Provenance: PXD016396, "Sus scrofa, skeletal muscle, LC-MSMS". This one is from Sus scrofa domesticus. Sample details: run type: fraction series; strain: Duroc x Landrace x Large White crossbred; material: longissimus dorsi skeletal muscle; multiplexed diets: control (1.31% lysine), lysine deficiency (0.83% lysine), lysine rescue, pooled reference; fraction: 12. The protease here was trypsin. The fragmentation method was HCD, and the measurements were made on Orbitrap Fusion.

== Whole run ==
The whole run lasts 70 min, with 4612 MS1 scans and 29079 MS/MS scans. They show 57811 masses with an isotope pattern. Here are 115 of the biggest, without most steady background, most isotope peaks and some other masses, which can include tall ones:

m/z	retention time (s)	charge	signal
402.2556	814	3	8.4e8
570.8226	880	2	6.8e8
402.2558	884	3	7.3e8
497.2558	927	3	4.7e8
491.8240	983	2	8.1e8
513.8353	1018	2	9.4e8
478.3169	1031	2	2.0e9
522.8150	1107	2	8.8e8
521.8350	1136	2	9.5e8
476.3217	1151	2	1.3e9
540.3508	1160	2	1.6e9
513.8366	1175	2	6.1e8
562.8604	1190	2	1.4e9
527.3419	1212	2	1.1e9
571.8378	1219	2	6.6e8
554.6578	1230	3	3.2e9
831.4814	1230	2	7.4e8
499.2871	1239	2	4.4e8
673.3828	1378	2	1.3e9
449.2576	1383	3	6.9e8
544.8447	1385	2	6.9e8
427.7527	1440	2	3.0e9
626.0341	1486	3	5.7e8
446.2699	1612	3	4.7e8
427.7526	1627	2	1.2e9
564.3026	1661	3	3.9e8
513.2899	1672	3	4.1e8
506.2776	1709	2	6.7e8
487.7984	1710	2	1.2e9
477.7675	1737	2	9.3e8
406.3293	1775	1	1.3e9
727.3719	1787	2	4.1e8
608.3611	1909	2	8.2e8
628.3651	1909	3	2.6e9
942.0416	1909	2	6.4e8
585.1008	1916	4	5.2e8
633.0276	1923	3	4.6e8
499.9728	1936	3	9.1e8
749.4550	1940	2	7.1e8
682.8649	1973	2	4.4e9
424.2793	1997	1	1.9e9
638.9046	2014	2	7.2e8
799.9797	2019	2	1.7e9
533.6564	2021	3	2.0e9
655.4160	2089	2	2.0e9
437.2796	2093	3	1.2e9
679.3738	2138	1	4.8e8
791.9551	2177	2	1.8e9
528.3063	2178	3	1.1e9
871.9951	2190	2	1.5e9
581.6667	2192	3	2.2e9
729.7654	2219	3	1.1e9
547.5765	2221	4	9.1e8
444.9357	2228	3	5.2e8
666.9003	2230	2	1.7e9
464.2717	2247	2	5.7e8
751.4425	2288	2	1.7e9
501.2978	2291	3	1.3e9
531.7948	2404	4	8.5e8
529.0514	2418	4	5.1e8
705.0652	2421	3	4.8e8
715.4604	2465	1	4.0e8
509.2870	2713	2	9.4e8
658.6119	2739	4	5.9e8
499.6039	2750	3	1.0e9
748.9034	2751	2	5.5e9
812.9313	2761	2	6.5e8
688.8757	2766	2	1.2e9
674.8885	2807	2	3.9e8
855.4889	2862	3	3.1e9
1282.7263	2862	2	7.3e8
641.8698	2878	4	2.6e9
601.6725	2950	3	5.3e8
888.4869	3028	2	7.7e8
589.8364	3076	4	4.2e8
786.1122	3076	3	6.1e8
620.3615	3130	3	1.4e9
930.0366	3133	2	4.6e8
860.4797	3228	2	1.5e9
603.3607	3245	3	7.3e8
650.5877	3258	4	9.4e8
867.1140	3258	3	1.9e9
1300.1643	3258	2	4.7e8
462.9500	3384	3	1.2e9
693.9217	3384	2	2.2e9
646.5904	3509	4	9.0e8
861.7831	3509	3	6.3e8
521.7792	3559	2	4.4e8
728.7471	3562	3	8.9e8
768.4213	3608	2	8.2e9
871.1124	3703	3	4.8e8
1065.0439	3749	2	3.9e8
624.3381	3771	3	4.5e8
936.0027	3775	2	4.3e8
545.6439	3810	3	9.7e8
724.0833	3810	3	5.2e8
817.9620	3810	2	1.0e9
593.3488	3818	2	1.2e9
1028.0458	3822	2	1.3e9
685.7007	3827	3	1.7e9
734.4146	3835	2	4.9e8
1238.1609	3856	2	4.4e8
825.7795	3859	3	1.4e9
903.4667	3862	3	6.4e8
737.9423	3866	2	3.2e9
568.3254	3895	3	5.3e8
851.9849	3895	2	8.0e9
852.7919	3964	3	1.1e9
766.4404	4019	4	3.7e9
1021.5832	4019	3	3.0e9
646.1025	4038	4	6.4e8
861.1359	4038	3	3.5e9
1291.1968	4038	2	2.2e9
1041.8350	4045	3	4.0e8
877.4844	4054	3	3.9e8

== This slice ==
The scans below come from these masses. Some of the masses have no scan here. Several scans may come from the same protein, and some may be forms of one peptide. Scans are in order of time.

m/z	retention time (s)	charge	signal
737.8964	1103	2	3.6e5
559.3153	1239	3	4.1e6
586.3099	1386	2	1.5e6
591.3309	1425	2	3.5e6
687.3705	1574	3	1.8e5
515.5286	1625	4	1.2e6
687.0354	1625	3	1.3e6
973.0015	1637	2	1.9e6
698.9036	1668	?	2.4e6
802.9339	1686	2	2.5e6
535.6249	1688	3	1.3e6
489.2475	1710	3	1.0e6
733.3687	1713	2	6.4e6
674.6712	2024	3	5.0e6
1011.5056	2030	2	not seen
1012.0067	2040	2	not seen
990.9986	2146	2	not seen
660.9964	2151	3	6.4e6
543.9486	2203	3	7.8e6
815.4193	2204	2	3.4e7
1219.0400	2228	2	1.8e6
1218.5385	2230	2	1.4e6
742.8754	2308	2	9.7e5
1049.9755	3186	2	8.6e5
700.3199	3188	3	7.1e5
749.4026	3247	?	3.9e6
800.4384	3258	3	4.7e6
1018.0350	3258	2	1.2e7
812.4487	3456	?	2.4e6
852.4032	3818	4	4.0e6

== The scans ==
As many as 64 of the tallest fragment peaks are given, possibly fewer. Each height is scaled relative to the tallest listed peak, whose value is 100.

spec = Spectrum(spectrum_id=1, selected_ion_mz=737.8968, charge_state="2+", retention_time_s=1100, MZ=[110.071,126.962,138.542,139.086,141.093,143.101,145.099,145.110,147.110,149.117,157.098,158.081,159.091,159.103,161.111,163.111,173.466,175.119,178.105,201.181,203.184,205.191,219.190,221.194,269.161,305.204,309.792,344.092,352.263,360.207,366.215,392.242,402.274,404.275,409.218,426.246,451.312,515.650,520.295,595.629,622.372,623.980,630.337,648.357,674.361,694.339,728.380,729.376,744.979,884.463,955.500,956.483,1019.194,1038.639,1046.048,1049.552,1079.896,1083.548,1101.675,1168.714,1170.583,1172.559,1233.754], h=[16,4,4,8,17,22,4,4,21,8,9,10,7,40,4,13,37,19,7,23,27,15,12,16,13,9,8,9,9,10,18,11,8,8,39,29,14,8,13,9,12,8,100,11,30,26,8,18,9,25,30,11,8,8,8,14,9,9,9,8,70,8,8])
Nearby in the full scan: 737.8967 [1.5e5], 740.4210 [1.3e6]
ID: (itraq8)-SQAGVSSGAPPGR
Posterior probability: 99%
Peak labels: 175.119 = y(1), 426.246 = y(4), 728.380 = y(8), 884.463 = y(10), 955.500 = y(11), 1083.548 = y(12), 392.242 = b(1), 520.295 = b(2), 648.357 = b(4), 1049.552 = b(9), 409.218 = y(4)-NH3, 729.376 = prec-NH3++

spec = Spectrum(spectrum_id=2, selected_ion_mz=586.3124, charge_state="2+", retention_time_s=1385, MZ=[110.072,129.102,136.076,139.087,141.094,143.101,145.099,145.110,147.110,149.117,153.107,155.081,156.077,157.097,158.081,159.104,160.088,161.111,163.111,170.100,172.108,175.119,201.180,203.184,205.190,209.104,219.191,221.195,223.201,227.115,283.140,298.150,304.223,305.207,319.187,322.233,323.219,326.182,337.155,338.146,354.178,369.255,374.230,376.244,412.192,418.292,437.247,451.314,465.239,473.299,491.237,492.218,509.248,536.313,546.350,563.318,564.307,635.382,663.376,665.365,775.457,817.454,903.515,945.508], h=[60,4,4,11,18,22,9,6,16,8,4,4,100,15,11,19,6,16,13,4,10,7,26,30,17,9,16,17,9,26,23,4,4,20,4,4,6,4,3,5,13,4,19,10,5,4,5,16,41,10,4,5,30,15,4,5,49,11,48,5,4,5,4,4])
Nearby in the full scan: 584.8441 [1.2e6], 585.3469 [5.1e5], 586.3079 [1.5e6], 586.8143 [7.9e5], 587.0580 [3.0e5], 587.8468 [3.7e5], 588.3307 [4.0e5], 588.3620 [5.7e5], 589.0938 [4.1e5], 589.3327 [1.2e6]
ID: (itraq8)-C(cam)VVPGQAH
Posterior probability: 99%
Peak labels: 156.077 = y(1), 227.115 = y(2), 412.192 = y(4), 509.248 = y(5), 465.239 = b(1), 564.307 = b(2), 663.376 = b(3), 817.454 = b(5), 945.508 = b(6), 209.104 = y(2)-H2O, 338.146 = y(3)-NH3, 492.218 = y(5)-NH3, 437.247 = a(1), 536.313 = a(2), 635.382 = a(3), 155.081 = internal-PG, 283.140 = internal-PGQ, 354.178 = internal-PGQA, 110.072 = imm H

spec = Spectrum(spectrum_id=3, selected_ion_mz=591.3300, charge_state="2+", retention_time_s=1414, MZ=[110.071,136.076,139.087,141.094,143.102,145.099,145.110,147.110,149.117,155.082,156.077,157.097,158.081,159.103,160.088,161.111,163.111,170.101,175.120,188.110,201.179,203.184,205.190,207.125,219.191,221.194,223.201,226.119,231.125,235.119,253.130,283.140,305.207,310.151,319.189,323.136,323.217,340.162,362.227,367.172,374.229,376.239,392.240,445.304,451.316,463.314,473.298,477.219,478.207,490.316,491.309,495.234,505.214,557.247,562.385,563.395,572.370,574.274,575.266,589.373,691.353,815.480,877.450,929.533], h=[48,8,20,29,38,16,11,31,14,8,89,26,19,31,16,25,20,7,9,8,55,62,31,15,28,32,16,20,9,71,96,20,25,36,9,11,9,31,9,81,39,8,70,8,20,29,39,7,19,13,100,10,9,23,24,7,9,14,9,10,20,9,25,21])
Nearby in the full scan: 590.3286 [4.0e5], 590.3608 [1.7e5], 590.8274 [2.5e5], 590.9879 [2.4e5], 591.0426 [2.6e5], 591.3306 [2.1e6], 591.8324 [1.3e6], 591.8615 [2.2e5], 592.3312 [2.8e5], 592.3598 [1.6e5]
ID: (itraq8)-SVVPQGGPH
Posterior probability: 99%
Peak labels: 156.077 = y(1), 253.130 = y(2), 310.151 = y(3), 367.172 = y(4), 495.234 = y(5), 691.353 = y(7), 392.240 = b(1), 491.309 = b(2), 929.533 = b(7), 235.119 = y(2)-H2O, 478.207 = y(5)-NH3, 473.298 = b(2)-H2O, 572.370 = b(3)-H2O, 463.314 = a(2), 562.385 = a(3), 155.082 = internal-GP, 226.119 = internal-PQ, 283.140 = internal-PQG, 340.162 = internal-PQGG, 110.071 = imm H

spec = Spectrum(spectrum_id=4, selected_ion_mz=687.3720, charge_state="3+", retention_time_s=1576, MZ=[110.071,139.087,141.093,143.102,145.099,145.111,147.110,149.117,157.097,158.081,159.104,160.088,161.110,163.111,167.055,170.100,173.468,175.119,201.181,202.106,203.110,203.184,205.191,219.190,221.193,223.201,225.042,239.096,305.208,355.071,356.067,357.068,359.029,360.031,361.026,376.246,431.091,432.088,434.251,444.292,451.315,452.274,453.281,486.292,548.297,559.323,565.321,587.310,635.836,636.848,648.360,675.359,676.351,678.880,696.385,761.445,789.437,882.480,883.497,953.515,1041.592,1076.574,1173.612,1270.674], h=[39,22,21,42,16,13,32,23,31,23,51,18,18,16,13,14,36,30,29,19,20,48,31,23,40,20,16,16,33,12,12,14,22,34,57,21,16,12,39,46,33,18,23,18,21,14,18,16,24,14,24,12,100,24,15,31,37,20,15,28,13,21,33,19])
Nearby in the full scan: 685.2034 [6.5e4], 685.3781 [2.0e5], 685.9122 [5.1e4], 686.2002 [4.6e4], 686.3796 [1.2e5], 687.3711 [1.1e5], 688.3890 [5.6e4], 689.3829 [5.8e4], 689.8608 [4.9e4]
ID: (itraq8)-EGGQLPPGHSVHDGVLR via the M+1 peak
Posterior probability: 99%
Peak labels: 175.119 = y(1), 444.292 = y(4), 559.323 = y(5), 696.385 = y(6), 882.480 = y(8), 1076.574 = y(10), 1173.612 = y(11), 587.310 = y(11)++, 1270.674 = y(12), 635.836 = y(12)++, 434.251 = b(1), 548.297 = b(3), 676.351 = b(4), 789.437 = b(5), 648.360 = a(4), 761.445 = a(5), 110.071 = imm H

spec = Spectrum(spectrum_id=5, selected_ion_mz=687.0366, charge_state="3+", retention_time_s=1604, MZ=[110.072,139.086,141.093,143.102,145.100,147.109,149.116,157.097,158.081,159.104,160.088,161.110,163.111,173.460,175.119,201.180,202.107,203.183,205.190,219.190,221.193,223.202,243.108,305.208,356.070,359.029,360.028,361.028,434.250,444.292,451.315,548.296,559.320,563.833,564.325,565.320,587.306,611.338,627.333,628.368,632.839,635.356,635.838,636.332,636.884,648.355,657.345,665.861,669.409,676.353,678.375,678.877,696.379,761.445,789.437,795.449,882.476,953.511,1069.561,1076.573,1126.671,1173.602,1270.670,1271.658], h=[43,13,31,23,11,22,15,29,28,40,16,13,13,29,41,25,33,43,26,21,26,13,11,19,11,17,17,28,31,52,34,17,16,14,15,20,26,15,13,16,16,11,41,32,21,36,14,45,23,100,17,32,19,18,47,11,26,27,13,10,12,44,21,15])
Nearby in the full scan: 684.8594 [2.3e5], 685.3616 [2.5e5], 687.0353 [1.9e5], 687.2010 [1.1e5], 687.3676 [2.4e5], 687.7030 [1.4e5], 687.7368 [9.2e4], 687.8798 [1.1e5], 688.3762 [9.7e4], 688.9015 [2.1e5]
ID: (itraq8)-EGGQLPPGHSVHDGVLR
Posterior probability: 99%
Peak labels: 175.119 = y(1), 444.292 = y(4), 559.320 = y(5), 696.379 = y(6), 795.449 = y(7), 882.476 = y(8), 1076.573 = y(10), 1173.602 = y(11), 587.306 = y(11)++, 1270.670 = y(12), 635.838 = y(12)++, 434.250 = b(1), 548.296 = b(3), 676.353 = b(4), 789.437 = b(5), 632.839 = b(10)++, 678.375 = y(6)-H2O, 627.333 = y(12)-NH3++, 761.445 = a(5), 243.108 = internal-GGQ, 110.072 = imm H

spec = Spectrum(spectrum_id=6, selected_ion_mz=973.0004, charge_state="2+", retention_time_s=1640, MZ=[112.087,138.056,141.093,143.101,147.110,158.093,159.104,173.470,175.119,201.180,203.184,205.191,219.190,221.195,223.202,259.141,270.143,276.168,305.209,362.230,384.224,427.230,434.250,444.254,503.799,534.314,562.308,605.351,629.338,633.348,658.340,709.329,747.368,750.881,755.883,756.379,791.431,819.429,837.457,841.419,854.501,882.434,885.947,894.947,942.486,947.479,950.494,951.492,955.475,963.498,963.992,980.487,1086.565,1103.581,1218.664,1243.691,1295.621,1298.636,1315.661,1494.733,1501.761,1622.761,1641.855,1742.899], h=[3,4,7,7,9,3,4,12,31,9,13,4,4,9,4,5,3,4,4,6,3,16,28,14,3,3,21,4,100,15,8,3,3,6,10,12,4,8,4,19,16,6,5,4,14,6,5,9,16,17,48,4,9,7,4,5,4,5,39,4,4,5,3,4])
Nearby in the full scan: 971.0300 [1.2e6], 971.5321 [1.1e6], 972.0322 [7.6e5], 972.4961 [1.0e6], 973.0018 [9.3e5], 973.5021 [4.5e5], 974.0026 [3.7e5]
ID: (itraq8)-EQAWQRPDGQPATR via the M+1 peak
Posterior probability: 99%
Peak labels: 175.119 = y(1), 276.168 = y(2), 444.254 = y(4), 629.338 = y(6), 841.419 = y(8), 755.883 = y(13)++, 434.250 = b(1), 562.308 = b(2), 633.348 = b(3), 819.429 = b(4), 947.479 = b(5), 1103.581 = b(6), 1315.661 = b(8), 658.340 = b(8)++, 750.881 = b(10)++, 158.093 = y(1)-NH3, 259.141 = y(2)-NH3, 427.230 = y(4)-NH3, 980.487 = y(9)-NH3, 747.368 = y(13)-NH3++, 1086.565 = b(6)-NH3, 1298.636 = b(8)-NH3, 534.314 = a(2), 605.351 = a(3), 791.431 = a(4), 963.498 = prec-H2O++, 963.992 = prec-NH3++, 270.143 = internal-PAT, 112.087 = imm R-NH3, 756.379 = y(13)++ isotope

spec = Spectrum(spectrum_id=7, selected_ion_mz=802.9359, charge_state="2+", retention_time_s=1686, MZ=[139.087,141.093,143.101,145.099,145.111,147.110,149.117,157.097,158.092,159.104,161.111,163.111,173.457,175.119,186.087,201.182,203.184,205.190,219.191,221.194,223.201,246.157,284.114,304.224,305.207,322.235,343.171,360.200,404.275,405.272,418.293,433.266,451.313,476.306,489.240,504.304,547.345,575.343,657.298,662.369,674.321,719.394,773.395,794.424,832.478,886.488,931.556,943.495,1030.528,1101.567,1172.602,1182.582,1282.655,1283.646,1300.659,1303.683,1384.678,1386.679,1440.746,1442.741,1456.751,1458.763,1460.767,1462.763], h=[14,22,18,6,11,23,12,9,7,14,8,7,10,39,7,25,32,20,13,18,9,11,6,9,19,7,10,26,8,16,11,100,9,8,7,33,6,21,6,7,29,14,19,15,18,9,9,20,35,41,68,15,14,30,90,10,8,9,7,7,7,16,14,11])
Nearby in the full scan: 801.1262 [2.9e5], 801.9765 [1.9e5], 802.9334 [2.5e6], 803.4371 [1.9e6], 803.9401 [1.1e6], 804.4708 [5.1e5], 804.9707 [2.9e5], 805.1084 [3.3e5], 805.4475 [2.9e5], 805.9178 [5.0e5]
ID: (itraq8)-QAASGLVGQENAR
Posterior probability: 99%
Peak labels: 175.119 = y(1), 246.157 = y(2), 360.200 = y(3), 489.240 = y(4), 674.321 = y(6), 773.395 = y(7), 886.488 = y(8), 943.495 = y(9), 1030.528 = y(10), 1101.567 = y(11), 1172.602 = y(12), 433.266 = b(1), 504.304 = b(2), 575.343 = b(3), 662.369 = b(4), 719.394 = b(5), 832.478 = b(6), 931.556 = b(7), 158.092 = y(1)-NH3, 343.171 = y(3)-NH3, 657.298 = y(6)-NH3, 405.272 = a(1), 476.306 = a(2), 547.345 = a(3), 794.424 = prec-NH3++, 157.097 = internal-VG, 186.087 = internal-GQ

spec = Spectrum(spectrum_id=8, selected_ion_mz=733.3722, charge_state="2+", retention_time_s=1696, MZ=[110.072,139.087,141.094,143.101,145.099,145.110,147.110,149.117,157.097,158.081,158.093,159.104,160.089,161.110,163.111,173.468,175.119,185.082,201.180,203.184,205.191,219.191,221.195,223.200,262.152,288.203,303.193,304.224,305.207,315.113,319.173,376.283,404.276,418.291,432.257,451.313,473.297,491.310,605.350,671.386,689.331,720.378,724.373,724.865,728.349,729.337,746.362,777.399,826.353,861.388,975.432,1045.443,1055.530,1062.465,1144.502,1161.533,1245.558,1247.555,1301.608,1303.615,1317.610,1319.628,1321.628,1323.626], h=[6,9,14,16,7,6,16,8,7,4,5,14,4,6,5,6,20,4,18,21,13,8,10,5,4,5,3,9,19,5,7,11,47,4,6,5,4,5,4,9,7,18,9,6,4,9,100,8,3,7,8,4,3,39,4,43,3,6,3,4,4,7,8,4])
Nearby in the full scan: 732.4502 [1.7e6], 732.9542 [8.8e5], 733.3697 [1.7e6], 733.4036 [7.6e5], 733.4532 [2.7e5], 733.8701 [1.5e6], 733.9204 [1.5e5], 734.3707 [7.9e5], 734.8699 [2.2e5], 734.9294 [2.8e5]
ID: (itraq8)-VSNN(deam)GPC(cam)LGSR
Posterior probability: 99%
Peak labels: 175.119 = y(1), 262.152 = y(2), 319.173 = y(3), 432.257 = y(4), 689.331 = y(6), 746.362 = y(7), 861.388 = y(8), 975.432 = y(9), 1062.465 = y(10), 404.276 = b(1), 491.310 = b(2), 605.350 = b(3), 720.378 = b(4), 777.399 = b(5), 158.093 = y(1)-NH3, 728.349 = y(7)-H2O, 729.337 = y(7)-NH3, 1045.443 = y(10)-NH3, 473.297 = b(2)-H2O, 376.283 = a(1), 724.373 = prec-H2O++, 724.865 = prec-NH3++, 315.113 = internal-GPC(cam)

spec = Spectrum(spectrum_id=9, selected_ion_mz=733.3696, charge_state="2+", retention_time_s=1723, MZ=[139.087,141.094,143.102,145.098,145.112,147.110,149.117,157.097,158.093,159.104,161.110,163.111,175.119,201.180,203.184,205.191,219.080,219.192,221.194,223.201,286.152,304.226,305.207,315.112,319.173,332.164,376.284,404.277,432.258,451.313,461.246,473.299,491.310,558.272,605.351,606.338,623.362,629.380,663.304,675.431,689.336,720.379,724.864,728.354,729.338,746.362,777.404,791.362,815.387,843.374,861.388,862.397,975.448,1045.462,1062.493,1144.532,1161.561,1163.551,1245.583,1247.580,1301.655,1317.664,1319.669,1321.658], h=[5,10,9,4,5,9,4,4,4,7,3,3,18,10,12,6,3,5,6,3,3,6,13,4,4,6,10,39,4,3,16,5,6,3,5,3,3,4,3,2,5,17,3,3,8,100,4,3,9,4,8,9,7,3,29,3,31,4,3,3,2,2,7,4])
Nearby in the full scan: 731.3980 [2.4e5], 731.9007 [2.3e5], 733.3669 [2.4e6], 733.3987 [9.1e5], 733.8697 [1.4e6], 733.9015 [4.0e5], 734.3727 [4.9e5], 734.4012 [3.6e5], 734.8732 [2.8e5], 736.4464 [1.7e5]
The same precursor as scan 8 and at about the same time. The peaks in common include scan 8's b(5), y(1), y(3), y(4), y(6), y(7), y(8) and y(9).
ID: (itraq8)-VSNN(deam)GPC(cam)LGSR
Posterior probability: 99%
Peak labels: 175.119 = y(1), 319.173 = y(3), 432.258 = y(4), 689.336 = y(6), 746.362 = y(7), 861.388 = y(8), 975.448 = y(9), 404.277 = b(1), 491.310 = b(2), 605.351 = b(3), 720.379 = b(4), 777.404 = b(5), 158.093 = y(1)-NH3, 728.354 = y(7)-H2O, 729.338 = y(7)-NH3, 843.374 = y(8)-H2O, 473.299 = b(2)-H2O, 376.284 = a(1), 724.864 = prec-NH3++, 315.112 = internal-GPC(cam)

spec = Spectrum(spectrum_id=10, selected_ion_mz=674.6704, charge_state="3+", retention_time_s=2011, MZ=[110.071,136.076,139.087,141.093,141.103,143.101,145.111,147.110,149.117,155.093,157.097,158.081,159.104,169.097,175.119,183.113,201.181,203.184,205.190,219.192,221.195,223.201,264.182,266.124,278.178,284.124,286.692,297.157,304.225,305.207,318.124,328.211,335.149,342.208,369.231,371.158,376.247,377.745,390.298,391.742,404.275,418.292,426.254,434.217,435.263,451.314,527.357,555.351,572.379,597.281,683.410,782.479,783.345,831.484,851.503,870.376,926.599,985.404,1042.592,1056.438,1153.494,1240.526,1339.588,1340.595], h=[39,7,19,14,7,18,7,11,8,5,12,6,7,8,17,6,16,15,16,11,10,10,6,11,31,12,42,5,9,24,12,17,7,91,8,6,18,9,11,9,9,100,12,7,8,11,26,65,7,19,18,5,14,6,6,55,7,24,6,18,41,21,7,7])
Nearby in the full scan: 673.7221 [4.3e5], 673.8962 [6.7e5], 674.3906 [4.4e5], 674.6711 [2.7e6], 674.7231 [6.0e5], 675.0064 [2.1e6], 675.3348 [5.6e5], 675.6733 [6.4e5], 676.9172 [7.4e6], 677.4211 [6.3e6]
ID: (itraq8)-LHQVSPADSGEYVC(cam)R
Posterior probability: 99%
Peak labels: 175.119 = y(1), 335.149 = y(2), 434.217 = y(3), 597.281 = y(4), 783.345 = y(6), 870.376 = y(7), 985.404 = y(8), 1056.438 = y(9), 1153.494 = y(10), 1240.526 = y(11), 1339.588 = y(12), 418.292 = b(1), 555.351 = b(2), 278.178 = b(2)++, 683.410 = b(3), 342.208 = b(3)++, 782.479 = b(4), 391.742 = b(4)++, 435.263 = b(5)++, 318.124 = y(2)-NH3, 851.503 = b(5)-H2O, 426.254 = b(5)-H2O++, 390.298 = a(1), 527.357 = a(2), 141.103 = internal-PA-CO, 169.097 = internal-PA, 266.124 = internal-HQ, 284.124 = internal-PAD, 371.158 = internal-SPAD, 110.071 = imm H, 136.076 = imm Y, 1340.595 = y(12) isotope

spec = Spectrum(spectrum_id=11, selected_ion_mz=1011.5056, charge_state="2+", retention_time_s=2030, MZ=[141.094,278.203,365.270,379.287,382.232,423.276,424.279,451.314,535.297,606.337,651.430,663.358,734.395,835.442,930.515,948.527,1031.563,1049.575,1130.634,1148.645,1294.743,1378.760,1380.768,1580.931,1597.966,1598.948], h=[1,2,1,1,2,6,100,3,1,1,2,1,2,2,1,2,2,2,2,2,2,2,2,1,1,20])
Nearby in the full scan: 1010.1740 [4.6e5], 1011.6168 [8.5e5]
ID: (itraq8)-LHQVSPADSGEYVC(cam)R
Posterior probability: 60%
Peak labels: 835.442 = b(13)-H2O++

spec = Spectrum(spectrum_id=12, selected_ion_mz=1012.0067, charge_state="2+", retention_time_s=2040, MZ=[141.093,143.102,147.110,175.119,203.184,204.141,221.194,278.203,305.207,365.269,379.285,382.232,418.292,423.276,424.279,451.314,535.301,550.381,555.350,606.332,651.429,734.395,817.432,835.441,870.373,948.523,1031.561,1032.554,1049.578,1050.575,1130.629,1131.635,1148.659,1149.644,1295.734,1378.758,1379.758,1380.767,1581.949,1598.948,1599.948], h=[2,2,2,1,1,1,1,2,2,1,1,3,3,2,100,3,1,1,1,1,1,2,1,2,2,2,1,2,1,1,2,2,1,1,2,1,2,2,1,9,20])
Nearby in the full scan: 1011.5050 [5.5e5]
ID: (itraq8)-LHQVSPADSGEYVC(cam)R via the M+1 peak
Posterior probability: 40%
Peak labels: 175.119 = y(1), 870.373 = y(7), 418.292 = b(1), 555.350 = b(2), 835.441 = b(13)-H2O++

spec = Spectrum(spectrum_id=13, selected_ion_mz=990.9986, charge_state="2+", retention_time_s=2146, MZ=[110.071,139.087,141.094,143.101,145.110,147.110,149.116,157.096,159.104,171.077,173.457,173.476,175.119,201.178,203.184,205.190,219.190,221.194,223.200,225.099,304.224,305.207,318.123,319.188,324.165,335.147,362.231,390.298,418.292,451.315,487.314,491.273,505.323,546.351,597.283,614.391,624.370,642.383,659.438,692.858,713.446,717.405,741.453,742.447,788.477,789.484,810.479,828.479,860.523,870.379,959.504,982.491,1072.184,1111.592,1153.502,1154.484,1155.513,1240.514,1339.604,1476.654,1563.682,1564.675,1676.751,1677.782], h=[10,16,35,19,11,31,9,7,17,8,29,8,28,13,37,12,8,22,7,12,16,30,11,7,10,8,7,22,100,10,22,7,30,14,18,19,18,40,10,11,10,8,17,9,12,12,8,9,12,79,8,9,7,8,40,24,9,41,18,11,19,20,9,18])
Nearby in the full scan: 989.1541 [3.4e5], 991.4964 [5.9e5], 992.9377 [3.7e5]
ID: (itraq8)-LSHVSPADSGEYVC(cam)R
Posterior probability: 90%
Peak labels: 175.119 = y(1), 335.147 = y(2), 597.283 = y(4), 870.379 = y(7), 1153.502 = y(10), 1240.514 = y(11), 1339.604 = y(12), 1476.654 = y(13), 1563.682 = y(14), 418.292 = b(1), 505.323 = b(2), 642.383 = b(3), 741.453 = b(4), 828.479 = b(5), 1111.592 = b(8), 692.858 = b(11)++, 318.123 = y(2)-NH3, 487.314 = b(2)-H2O, 624.370 = b(3)-H2O, 810.479 = b(5)-H2O, 390.298 = a(1), 614.391 = a(3), 982.491 = prec-NH3++, 225.099 = internal-SH, 324.165 = internal-SHV, 110.071 = imm H, 1564.675 = y(14) isotope

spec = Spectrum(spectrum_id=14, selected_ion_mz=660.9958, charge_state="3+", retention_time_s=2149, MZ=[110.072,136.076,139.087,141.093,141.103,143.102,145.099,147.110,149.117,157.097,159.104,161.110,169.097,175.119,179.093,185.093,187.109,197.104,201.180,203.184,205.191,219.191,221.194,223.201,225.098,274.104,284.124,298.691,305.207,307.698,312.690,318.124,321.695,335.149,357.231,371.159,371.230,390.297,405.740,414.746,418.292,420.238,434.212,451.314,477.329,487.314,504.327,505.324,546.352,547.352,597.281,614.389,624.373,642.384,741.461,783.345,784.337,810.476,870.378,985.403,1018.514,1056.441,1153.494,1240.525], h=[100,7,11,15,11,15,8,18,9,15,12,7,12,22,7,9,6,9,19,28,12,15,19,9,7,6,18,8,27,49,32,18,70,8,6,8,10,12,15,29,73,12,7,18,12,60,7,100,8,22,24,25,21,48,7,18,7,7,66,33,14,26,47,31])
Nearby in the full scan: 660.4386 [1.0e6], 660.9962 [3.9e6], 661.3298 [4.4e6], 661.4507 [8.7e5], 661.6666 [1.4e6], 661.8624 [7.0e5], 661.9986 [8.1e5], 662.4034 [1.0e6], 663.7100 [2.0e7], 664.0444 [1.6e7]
The same neutral mass as scan 13, in a different charge state and at about the same time. Shared peaks include that scan's b(3), b(4), y(1), y(2), y(4), y(7), y(10) and y(11).
ID: (itraq8)-LSHVSPADSGEYVC(cam)R
Posterior probability: 99%
Peak labels: 175.119 = y(1), 335.149 = y(2), 434.212 = y(3), 597.281 = y(4), 783.345 = y(6), 870.378 = y(7), 985.403 = y(8), 1056.441 = y(9), 1153.494 = y(10), 1240.525 = y(11), 418.292 = b(1), 505.324 = b(2), 642.384 = b(3), 321.695 = b(3)++, 741.461 = b(4), 371.230 = b(4)++, 414.746 = b(5)++, 318.124 = y(2)-NH3, 487.314 = b(2)-H2O, 624.373 = b(3)-H2O, 312.690 = b(3)-H2O++, 810.476 = b(5)-H2O, 405.740 = b(5)-H2O++, 390.297 = a(1), 477.329 = a(2), 614.389 = a(3), 141.103 = internal-PA-CO, 157.097 = internal-SP-CO, 169.097 = internal-PA, 185.093 = internal-SP, 187.109 = internal-VS, 197.104 = internal-SH-CO, 225.098 = internal-SH, 274.104 = internal-ADS, 284.124 = internal-PAD, 110.072 = imm H, 136.076 = imm Y

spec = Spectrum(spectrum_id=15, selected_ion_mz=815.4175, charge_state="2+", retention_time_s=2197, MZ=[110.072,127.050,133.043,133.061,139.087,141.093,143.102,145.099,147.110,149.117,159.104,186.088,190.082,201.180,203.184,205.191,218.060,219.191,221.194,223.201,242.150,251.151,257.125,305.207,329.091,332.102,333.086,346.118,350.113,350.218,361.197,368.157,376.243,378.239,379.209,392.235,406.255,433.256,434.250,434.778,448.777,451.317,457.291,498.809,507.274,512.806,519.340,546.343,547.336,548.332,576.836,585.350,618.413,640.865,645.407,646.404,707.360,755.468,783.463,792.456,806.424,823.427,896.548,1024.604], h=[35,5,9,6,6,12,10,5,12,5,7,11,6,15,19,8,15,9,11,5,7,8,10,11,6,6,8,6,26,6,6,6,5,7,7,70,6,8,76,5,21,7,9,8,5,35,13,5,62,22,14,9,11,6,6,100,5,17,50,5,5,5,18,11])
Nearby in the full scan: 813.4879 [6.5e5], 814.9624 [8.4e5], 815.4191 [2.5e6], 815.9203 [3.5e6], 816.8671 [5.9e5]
ID: (itraq8)-EIVHIQAGQC(cam)GN
Posterior probability: 50%
Not ruled out: (itraq8)-EIVHLQAGQC(cam)GN (50%)
The I/L forms fit the peaks equally well.
Peak labels under the best match: 133.061 = y(1), 190.082 = y(2), 350.113 = y(3), 434.250 = b(1), 547.336 = b(2), 646.404 = b(3), 783.463 = b(4), 896.548 = b(5), 1024.604 = b(6), 512.806 = b(6)++, 548.332 = b(7)++, 576.836 = b(8)++, 640.865 = b(9)++, 332.102 = y(3)-H2O, 333.086 = y(3)-NH3, 406.255 = a(1), 519.340 = a(2), 618.413 = a(3), 755.468 = a(4), 186.088 = internal-GQ, 218.060 = internal-C(cam)G, 242.150 = internal-IQ, 251.151 = internal-HI, 257.125 = internal-QAG, 346.118 = internal-GQC(cam), 350.218 = internal-IVH, 379.209 = internal-HIQ, 110.072 = imm H, 133.043 = imm C(cam)

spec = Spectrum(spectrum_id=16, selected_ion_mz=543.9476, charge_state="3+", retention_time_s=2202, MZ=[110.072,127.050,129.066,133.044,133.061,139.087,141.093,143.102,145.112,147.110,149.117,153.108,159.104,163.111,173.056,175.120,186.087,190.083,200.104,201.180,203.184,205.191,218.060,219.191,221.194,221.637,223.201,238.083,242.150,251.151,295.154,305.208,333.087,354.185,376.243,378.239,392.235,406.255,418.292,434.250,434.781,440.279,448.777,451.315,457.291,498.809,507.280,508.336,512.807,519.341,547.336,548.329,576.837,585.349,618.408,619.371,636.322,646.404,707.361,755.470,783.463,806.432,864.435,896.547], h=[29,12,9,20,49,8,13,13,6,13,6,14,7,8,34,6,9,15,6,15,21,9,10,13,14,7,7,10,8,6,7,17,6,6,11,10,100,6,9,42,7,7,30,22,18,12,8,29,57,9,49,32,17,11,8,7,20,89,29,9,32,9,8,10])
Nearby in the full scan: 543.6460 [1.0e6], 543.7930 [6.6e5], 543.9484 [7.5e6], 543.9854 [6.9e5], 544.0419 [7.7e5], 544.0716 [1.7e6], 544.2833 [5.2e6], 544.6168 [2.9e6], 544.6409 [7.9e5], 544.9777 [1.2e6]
ID: (itraq8)-EIVHIQAGQC(cam)GN
Posterior probability: 50%
Not ruled out: (itraq8)-EIVHLQAGQC(cam)GN (50%)
The I/L forms fit the peaks equally well.
Peak labels under the best match: 133.061 = y(1), 190.083 = y(2), 434.250 = b(1), 547.336 = b(2), 646.404 = b(3), 783.463 = b(4), 392.235 = b(4)++, 896.547 = b(5), 448.777 = b(5)++, 512.807 = b(6)++, 548.329 = b(7)++, 576.837 = b(8)++, 173.056 = y(2)-NH3, 333.087 = y(3)-NH3, 406.255 = a(1), 519.341 = a(2), 618.408 = a(3), 755.470 = a(4), 129.066 = internal-AG, 186.087 = internal-GQ, 200.104 = internal-QA, 218.060 = internal-C(cam)G, 242.150 = internal-IQ, 251.151 = internal-HI, 110.072 = imm H, 133.044 = imm C(cam)

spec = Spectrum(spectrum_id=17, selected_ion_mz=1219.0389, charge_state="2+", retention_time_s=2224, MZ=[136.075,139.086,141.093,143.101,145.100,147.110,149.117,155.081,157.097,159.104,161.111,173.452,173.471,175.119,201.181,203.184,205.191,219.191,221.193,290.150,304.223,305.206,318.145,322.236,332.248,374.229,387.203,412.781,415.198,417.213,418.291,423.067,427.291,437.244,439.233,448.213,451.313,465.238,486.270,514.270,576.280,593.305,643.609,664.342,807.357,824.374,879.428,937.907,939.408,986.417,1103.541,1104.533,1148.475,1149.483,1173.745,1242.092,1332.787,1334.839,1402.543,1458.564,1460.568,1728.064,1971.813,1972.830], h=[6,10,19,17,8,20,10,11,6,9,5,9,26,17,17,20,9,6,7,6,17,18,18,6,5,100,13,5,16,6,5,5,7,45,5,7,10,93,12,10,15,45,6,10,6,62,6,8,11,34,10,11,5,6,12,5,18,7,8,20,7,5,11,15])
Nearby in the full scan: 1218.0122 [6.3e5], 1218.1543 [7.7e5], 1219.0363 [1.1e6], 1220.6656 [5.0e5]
ID: (itraq8)-C(cam)PPGYVGSSC(cam)QDC(cam)APGYTR via the M+1 peak
Posterior probability: 99%
Peak labels: 175.119 = y(1), 439.233 = y(3), 593.305 = y(5), 664.342 = y(6), 824.374 = y(7), 939.408 = y(8), 1458.564 = y(13), 937.907 = y(17)++, 1971.813 = y(18), 986.417 = y(18)++, 465.238 = b(1), 879.428 = b(5), 576.280 = y(5)-NH3, 807.357 = y(7)-NH3, 1104.533 = b(8)-H2O, 437.244 = a(1), 155.081 = internal-PG, 157.097 = internal-VG, 318.145 = internal-PGY, 415.198 = internal-PPGY, 417.213 = internal-PGYV, 514.270 = internal-PPGYV, 136.075 = imm Y, 1972.830 = y(18) isotope

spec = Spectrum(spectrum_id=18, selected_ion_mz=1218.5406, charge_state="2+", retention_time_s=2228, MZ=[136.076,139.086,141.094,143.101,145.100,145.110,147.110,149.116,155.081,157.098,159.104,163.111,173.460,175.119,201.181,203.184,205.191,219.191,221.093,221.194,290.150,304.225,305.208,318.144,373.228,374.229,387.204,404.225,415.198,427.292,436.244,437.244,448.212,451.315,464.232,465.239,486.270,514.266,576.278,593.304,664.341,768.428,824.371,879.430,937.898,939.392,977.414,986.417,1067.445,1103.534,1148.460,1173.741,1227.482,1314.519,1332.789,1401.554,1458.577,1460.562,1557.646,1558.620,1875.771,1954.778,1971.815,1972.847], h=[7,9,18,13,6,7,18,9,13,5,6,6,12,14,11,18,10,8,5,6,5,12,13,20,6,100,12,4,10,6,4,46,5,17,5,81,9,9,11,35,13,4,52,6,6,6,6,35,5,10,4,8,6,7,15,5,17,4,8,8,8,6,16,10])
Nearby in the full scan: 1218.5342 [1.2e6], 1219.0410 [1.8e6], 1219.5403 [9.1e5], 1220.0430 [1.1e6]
ID: (itraq8)-C(cam)PPGYVGSSC(cam)QDC(cam)APGYTR
Posterior probability: 99%
Peak labels: 175.119 = y(1), 593.304 = y(5), 664.341 = y(6), 824.371 = y(7), 939.392 = y(8), 1067.445 = y(9), 1227.482 = y(10), 1314.519 = y(11), 1401.554 = y(12), 1458.577 = y(13), 1557.646 = y(14), 937.898 = y(17)++, 1971.815 = y(18), 986.417 = y(18)++, 465.239 = b(1), 879.430 = b(5), 576.278 = y(5)-NH3, 1954.778 = y(18)-NH3, 977.414 = y(18)-H2O++, 437.244 = a(1), 155.081 = internal-PG, 157.098 = internal-VG, 221.093 = internal-GY, 318.144 = internal-PGY, 415.198 = internal-PPGY, 514.266 = internal-PPGYV, 136.076 = imm Y

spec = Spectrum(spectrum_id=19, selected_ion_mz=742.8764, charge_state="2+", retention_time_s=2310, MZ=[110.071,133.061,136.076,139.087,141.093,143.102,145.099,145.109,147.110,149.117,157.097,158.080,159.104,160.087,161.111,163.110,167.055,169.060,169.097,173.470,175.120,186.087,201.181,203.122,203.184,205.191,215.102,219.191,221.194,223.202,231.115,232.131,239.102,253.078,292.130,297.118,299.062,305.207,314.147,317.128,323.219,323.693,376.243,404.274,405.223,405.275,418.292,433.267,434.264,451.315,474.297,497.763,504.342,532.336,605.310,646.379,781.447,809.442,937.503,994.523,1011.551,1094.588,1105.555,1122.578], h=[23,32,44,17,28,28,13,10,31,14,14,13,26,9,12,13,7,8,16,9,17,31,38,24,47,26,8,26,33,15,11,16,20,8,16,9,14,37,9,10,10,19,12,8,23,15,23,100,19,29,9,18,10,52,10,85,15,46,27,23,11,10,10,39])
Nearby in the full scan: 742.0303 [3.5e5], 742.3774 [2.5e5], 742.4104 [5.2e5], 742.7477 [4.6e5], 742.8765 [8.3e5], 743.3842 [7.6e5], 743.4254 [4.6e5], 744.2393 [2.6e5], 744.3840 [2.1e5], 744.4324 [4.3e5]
ID: (itraq8)-QVNYQGQMVN
Posterior probability: 99%
Peak labels: 133.061 = y(1), 232.131 = y(2), 433.267 = b(1), 532.336 = b(2), 646.379 = b(3), 809.442 = b(4), 937.503 = b(5), 994.523 = b(6), 1122.578 = b(7), 215.102 = y(2)-NH3, 1105.555 = b(7)-NH3, 405.275 = a(1), 504.342 = a(2), 781.447 = a(4), 1094.588 = a(7), 317.128 = internal-GQM, 136.076 = imm Y

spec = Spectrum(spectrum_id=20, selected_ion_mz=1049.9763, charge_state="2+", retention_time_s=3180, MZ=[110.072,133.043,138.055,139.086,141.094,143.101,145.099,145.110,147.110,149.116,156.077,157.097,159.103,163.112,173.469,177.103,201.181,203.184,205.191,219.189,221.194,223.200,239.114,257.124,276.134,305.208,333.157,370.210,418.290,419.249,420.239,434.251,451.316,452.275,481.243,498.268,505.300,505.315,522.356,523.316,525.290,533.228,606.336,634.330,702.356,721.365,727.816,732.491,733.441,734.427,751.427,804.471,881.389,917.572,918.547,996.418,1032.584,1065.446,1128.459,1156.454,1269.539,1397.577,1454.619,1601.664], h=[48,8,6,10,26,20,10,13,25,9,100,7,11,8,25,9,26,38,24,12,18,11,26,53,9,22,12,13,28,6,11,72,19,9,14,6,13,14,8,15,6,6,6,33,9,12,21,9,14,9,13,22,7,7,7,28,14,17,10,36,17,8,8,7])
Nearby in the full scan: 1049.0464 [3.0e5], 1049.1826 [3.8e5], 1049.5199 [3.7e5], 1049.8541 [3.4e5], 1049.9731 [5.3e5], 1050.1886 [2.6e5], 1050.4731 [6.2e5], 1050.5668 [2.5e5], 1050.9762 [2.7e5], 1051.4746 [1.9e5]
ID: (itraq8)-EAESC(cam)DC(cam)LQGFQLTH
Posterior probability: 99%
Peak labels: 156.077 = y(1), 257.124 = y(2), 370.210 = y(3), 498.268 = y(4), 702.356 = y(6), 434.251 = b(1), 505.300 = b(2), 634.330 = b(3), 721.365 = b(4), 881.389 = b(5), 996.418 = b(6), 1156.454 = b(7), 1269.539 = b(8), 1397.577 = b(9), 1454.619 = b(10), 1601.664 = b(11), 239.114 = y(2)-H2O, 481.243 = y(4)-NH3, 606.336 = a(3), 1128.459 = a(7), 276.134 = internal-FQ, 333.157 = internal-QGF, 110.072 = imm H, 133.043 = imm C(cam)

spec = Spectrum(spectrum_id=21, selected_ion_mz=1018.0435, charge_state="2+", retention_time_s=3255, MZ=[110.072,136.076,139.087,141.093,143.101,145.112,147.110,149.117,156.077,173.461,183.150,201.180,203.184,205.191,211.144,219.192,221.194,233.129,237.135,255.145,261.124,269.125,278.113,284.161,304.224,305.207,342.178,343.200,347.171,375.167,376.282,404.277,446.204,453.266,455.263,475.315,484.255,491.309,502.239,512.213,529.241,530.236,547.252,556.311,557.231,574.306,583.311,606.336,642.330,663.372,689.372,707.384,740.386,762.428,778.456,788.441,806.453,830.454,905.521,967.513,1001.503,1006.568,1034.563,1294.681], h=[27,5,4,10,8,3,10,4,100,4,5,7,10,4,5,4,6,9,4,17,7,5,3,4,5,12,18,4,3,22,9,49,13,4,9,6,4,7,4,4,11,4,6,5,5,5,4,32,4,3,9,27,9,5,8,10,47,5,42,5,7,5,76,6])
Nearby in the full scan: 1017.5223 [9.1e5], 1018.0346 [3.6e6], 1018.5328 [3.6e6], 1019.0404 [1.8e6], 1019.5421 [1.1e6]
ID: (itraq8)-VSDTVVEPYNATLSVH
Posterior probability: 90%
Peak labels: 156.077 = y(1), 255.145 = y(2), 342.178 = y(3), 455.263 = y(4), 556.311 = y(5), 1001.503 = y(9), 404.277 = b(1), 491.309 = b(2), 606.336 = b(3), 707.384 = b(4), 806.453 = b(5), 905.521 = b(6), 1034.563 = b(7), 1294.681 = b(9), 237.135 = y(2)-H2O, 689.372 = b(4)-H2O, 788.441 = b(5)-H2O, 376.282 = a(1), 778.456 = a(5), 1006.568 = a(7), 233.129 = internal-PY-CO, 261.124 = internal-PY, 278.113 = internal-YN, 375.167 = internal-PYN, 446.204 = internal-PYNA, 547.252 = internal-PYNAT, 110.072 = imm H, 136.076 = imm Y

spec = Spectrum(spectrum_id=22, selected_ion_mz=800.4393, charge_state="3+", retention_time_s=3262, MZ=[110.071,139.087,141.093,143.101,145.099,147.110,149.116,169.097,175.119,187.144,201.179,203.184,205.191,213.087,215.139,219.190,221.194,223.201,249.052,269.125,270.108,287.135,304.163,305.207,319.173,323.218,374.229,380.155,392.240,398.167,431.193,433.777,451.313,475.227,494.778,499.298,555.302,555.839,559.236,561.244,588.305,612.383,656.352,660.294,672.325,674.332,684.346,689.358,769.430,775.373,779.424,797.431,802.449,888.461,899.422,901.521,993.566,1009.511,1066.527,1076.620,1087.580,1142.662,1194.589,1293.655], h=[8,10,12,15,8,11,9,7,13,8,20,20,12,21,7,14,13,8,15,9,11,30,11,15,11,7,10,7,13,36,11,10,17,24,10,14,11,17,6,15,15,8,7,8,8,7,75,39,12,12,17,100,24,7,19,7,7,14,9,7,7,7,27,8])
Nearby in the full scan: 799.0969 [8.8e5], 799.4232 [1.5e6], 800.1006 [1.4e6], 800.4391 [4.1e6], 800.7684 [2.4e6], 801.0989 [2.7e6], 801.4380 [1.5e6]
ID: (itraq8)-K(itraq8)EMLLFEPAAPEDSGR via the M+1 peak
Posterior probability: 70%
Peak labels: 175.119 = y(1), 319.173 = y(3), 660.294 = y(6), 899.422 = y(9), 433.777 = b(2)++, 499.298 = b(3)++, 555.839 = b(4)++, 612.383 = b(5)++

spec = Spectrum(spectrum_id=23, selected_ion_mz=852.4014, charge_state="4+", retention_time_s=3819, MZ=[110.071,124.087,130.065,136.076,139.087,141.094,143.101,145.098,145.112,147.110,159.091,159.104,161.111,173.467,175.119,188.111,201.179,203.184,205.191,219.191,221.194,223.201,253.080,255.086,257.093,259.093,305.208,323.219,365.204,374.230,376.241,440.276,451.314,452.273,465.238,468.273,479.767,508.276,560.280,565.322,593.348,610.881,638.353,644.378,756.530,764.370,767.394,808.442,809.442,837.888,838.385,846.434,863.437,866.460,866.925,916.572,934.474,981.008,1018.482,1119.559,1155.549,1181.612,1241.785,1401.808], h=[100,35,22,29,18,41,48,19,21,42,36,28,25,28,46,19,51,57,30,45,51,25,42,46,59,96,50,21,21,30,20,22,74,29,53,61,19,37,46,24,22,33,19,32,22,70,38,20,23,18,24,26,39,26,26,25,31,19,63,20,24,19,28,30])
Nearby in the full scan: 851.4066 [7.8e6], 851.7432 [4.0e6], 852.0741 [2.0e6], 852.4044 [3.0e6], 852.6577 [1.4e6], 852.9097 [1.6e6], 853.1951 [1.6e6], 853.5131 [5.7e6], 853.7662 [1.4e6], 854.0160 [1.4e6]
ID: (itraq8)-FWEVISDEHGIDPTGTYHGDSDLQLDR
Posterior probability: 90%
Peak labels: 175.119 = y(1), 644.378 = y(5), 846.434 = y(7), 1018.482 = y(9), 1155.549 = y(10), 837.888 = y(15)++, 452.273 = b(1), 638.353 = b(2), 767.394 = b(3), 866.460 = b(4), 1181.612 = b(7), 866.925 = b(12)++, 110.071 = imm H, 136.076 = imm Y, 159.091 = imm W, 838.385 = y(15)++ isotope

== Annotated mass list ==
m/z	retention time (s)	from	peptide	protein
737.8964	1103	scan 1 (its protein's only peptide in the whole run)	(itraq8)-SQAGVSSGAPPGR	NUMA1 (rests on one peptide)
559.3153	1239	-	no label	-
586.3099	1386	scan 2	(itraq8)-C(cam)VVPGQAH	Basement membrane-specific heparan sulfate proteoglycan core protein (A0A481BCW8)
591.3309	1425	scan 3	(itraq8)-SVVPQGGPH	Basement membrane-specific heparan sulfate proteoglycan core protein (A0A481BCW8)
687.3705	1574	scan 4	(itraq8)-EGGQLPPGHSVHDGVLR via the M+1 peak	Basement membrane-specific heparan sulfate proteoglycan core protein (A0A481BCW8)
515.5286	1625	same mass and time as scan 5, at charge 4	(itraq8)-EGGQLPPGHSVHDGVLR	Basement membrane-specific heparan sulfate proteoglycan core protein (A0A481BCW8)
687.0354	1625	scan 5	(itraq8)-EGGQLPPGHSVHDGVLR	Basement membrane-specific heparan sulfate proteoglycan core protein (A0A481BCW8)
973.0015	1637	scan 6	(itraq8)-EQAWQRPDGQPATR via the M+1 peak	Basement membrane-specific heparan sulfate proteoglycan core protein (A0A481BCW8)
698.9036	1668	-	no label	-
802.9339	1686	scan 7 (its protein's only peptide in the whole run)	(itraq8)-QAASGLVGQENAR	RUVBL1 (rests on one peptide)
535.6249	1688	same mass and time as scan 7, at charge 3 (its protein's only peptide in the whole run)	(itraq8)-QAASGLVGQENAR	RUVBL1 (rests on one peptide)
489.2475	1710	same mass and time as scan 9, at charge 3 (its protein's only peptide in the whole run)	(itraq8)-VSNN(deam)GPC(cam)LGSR	ACSL1 (rests on one peptide)
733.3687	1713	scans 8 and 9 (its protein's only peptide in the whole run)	(itraq8)-VSNN(deam)GPC(cam)LGSR	ACSL1 (rests on one peptide)
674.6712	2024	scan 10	(itraq8)-LHQVSPADSGEYVC(cam)R	Basement membrane-specific heparan sulfate proteoglycan core protein (A0A481BCW8)
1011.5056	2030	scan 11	(itraq8)-LHQVSPADSGEYVC(cam)R (uncertain)	Basement membrane-specific heparan sulfate proteoglycan core protein (A0A481BCW8), if the peptide is right
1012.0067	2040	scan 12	(itraq8)-LHQVSPADSGEYVC(cam)R via the M+1 peak (only a guess)	Basement membrane-specific heparan sulfate proteoglycan core protein (A0A481BCW8), if the peptide is right
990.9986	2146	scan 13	(itraq8)-LSHVSPADSGEYVC(cam)R	Basement membrane-specific heparan sulfate proteoglycan core protein (A0A481BCW8)
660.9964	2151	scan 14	(itraq8)-LSHVSPADSGEYVC(cam)R	Basement membrane-specific heparan sulfate proteoglycan core protein (A0A481BCW8)
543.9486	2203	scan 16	(itraq8)-EIVHIQAGQC(cam)GN (I or L uncertain)	TUBB (or a close relative)
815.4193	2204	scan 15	(itraq8)-EIVHIQAGQC(cam)GN (I or L uncertain)	TUBB (or a close relative)
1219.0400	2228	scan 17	(itraq8)-C(cam)PPGYVGSSC(cam)QDC(cam)APGYTR via the M+1 peak	Basement membrane-specific heparan sulfate proteoglycan core protein (A0A481BCW8)
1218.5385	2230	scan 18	(itraq8)-C(cam)PPGYVGSSC(cam)QDC(cam)APGYTR	Basement membrane-specific heparan sulfate proteoglycan core protein (A0A481BCW8)
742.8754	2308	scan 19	(itraq8)-QVNYQGQMVN	CAPN1
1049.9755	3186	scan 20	(itraq8)-EAESC(cam)DC(cam)LQGFQLTH	TUBB
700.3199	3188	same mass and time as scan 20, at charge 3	(itraq8)-EAESC(cam)DC(cam)LQGFQLTH	TUBB
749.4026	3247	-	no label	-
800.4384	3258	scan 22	(itraq8)-K(itraq8)EMLLFEPAAPEDSGR via the M+1 peak (uncertain)	Basement membrane-specific heparan sulfate proteoglycan core protein (A0A481BCW8), if the peptide is right
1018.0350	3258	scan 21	(itraq8)-VSDTVVEPYNATLSVH	TUBB (or a close relative)
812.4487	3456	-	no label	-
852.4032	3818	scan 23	(itraq8)-FWEVISDEHGIDPTGTYHGDSDLQLDR	TUBB

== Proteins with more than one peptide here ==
- Scans 2, 3, 4, 5, 6, 10, 13, 14, 17 and 18: 7 peptides of Basement membrane-specific heparan sulfate proteoglycan core protein (A0A481BCW8). These scans cover residues 1064-1077, 1536-1554, 1690-1698, 2109-2123, 2182-2189, 2214-2228 and 3448-3464 of its 4403 residues. Scans 11, 12 and 22 may belong here too.
- Scans 15, 16, 20, 21 and 23: 4 peptides of Tubulin beta chain (TUBB, Q767L7). These scans cover residues 3-14, 20-46, 123-137 and 175-190 of its 444 residues. 2 of the peptides could also come from a close relative.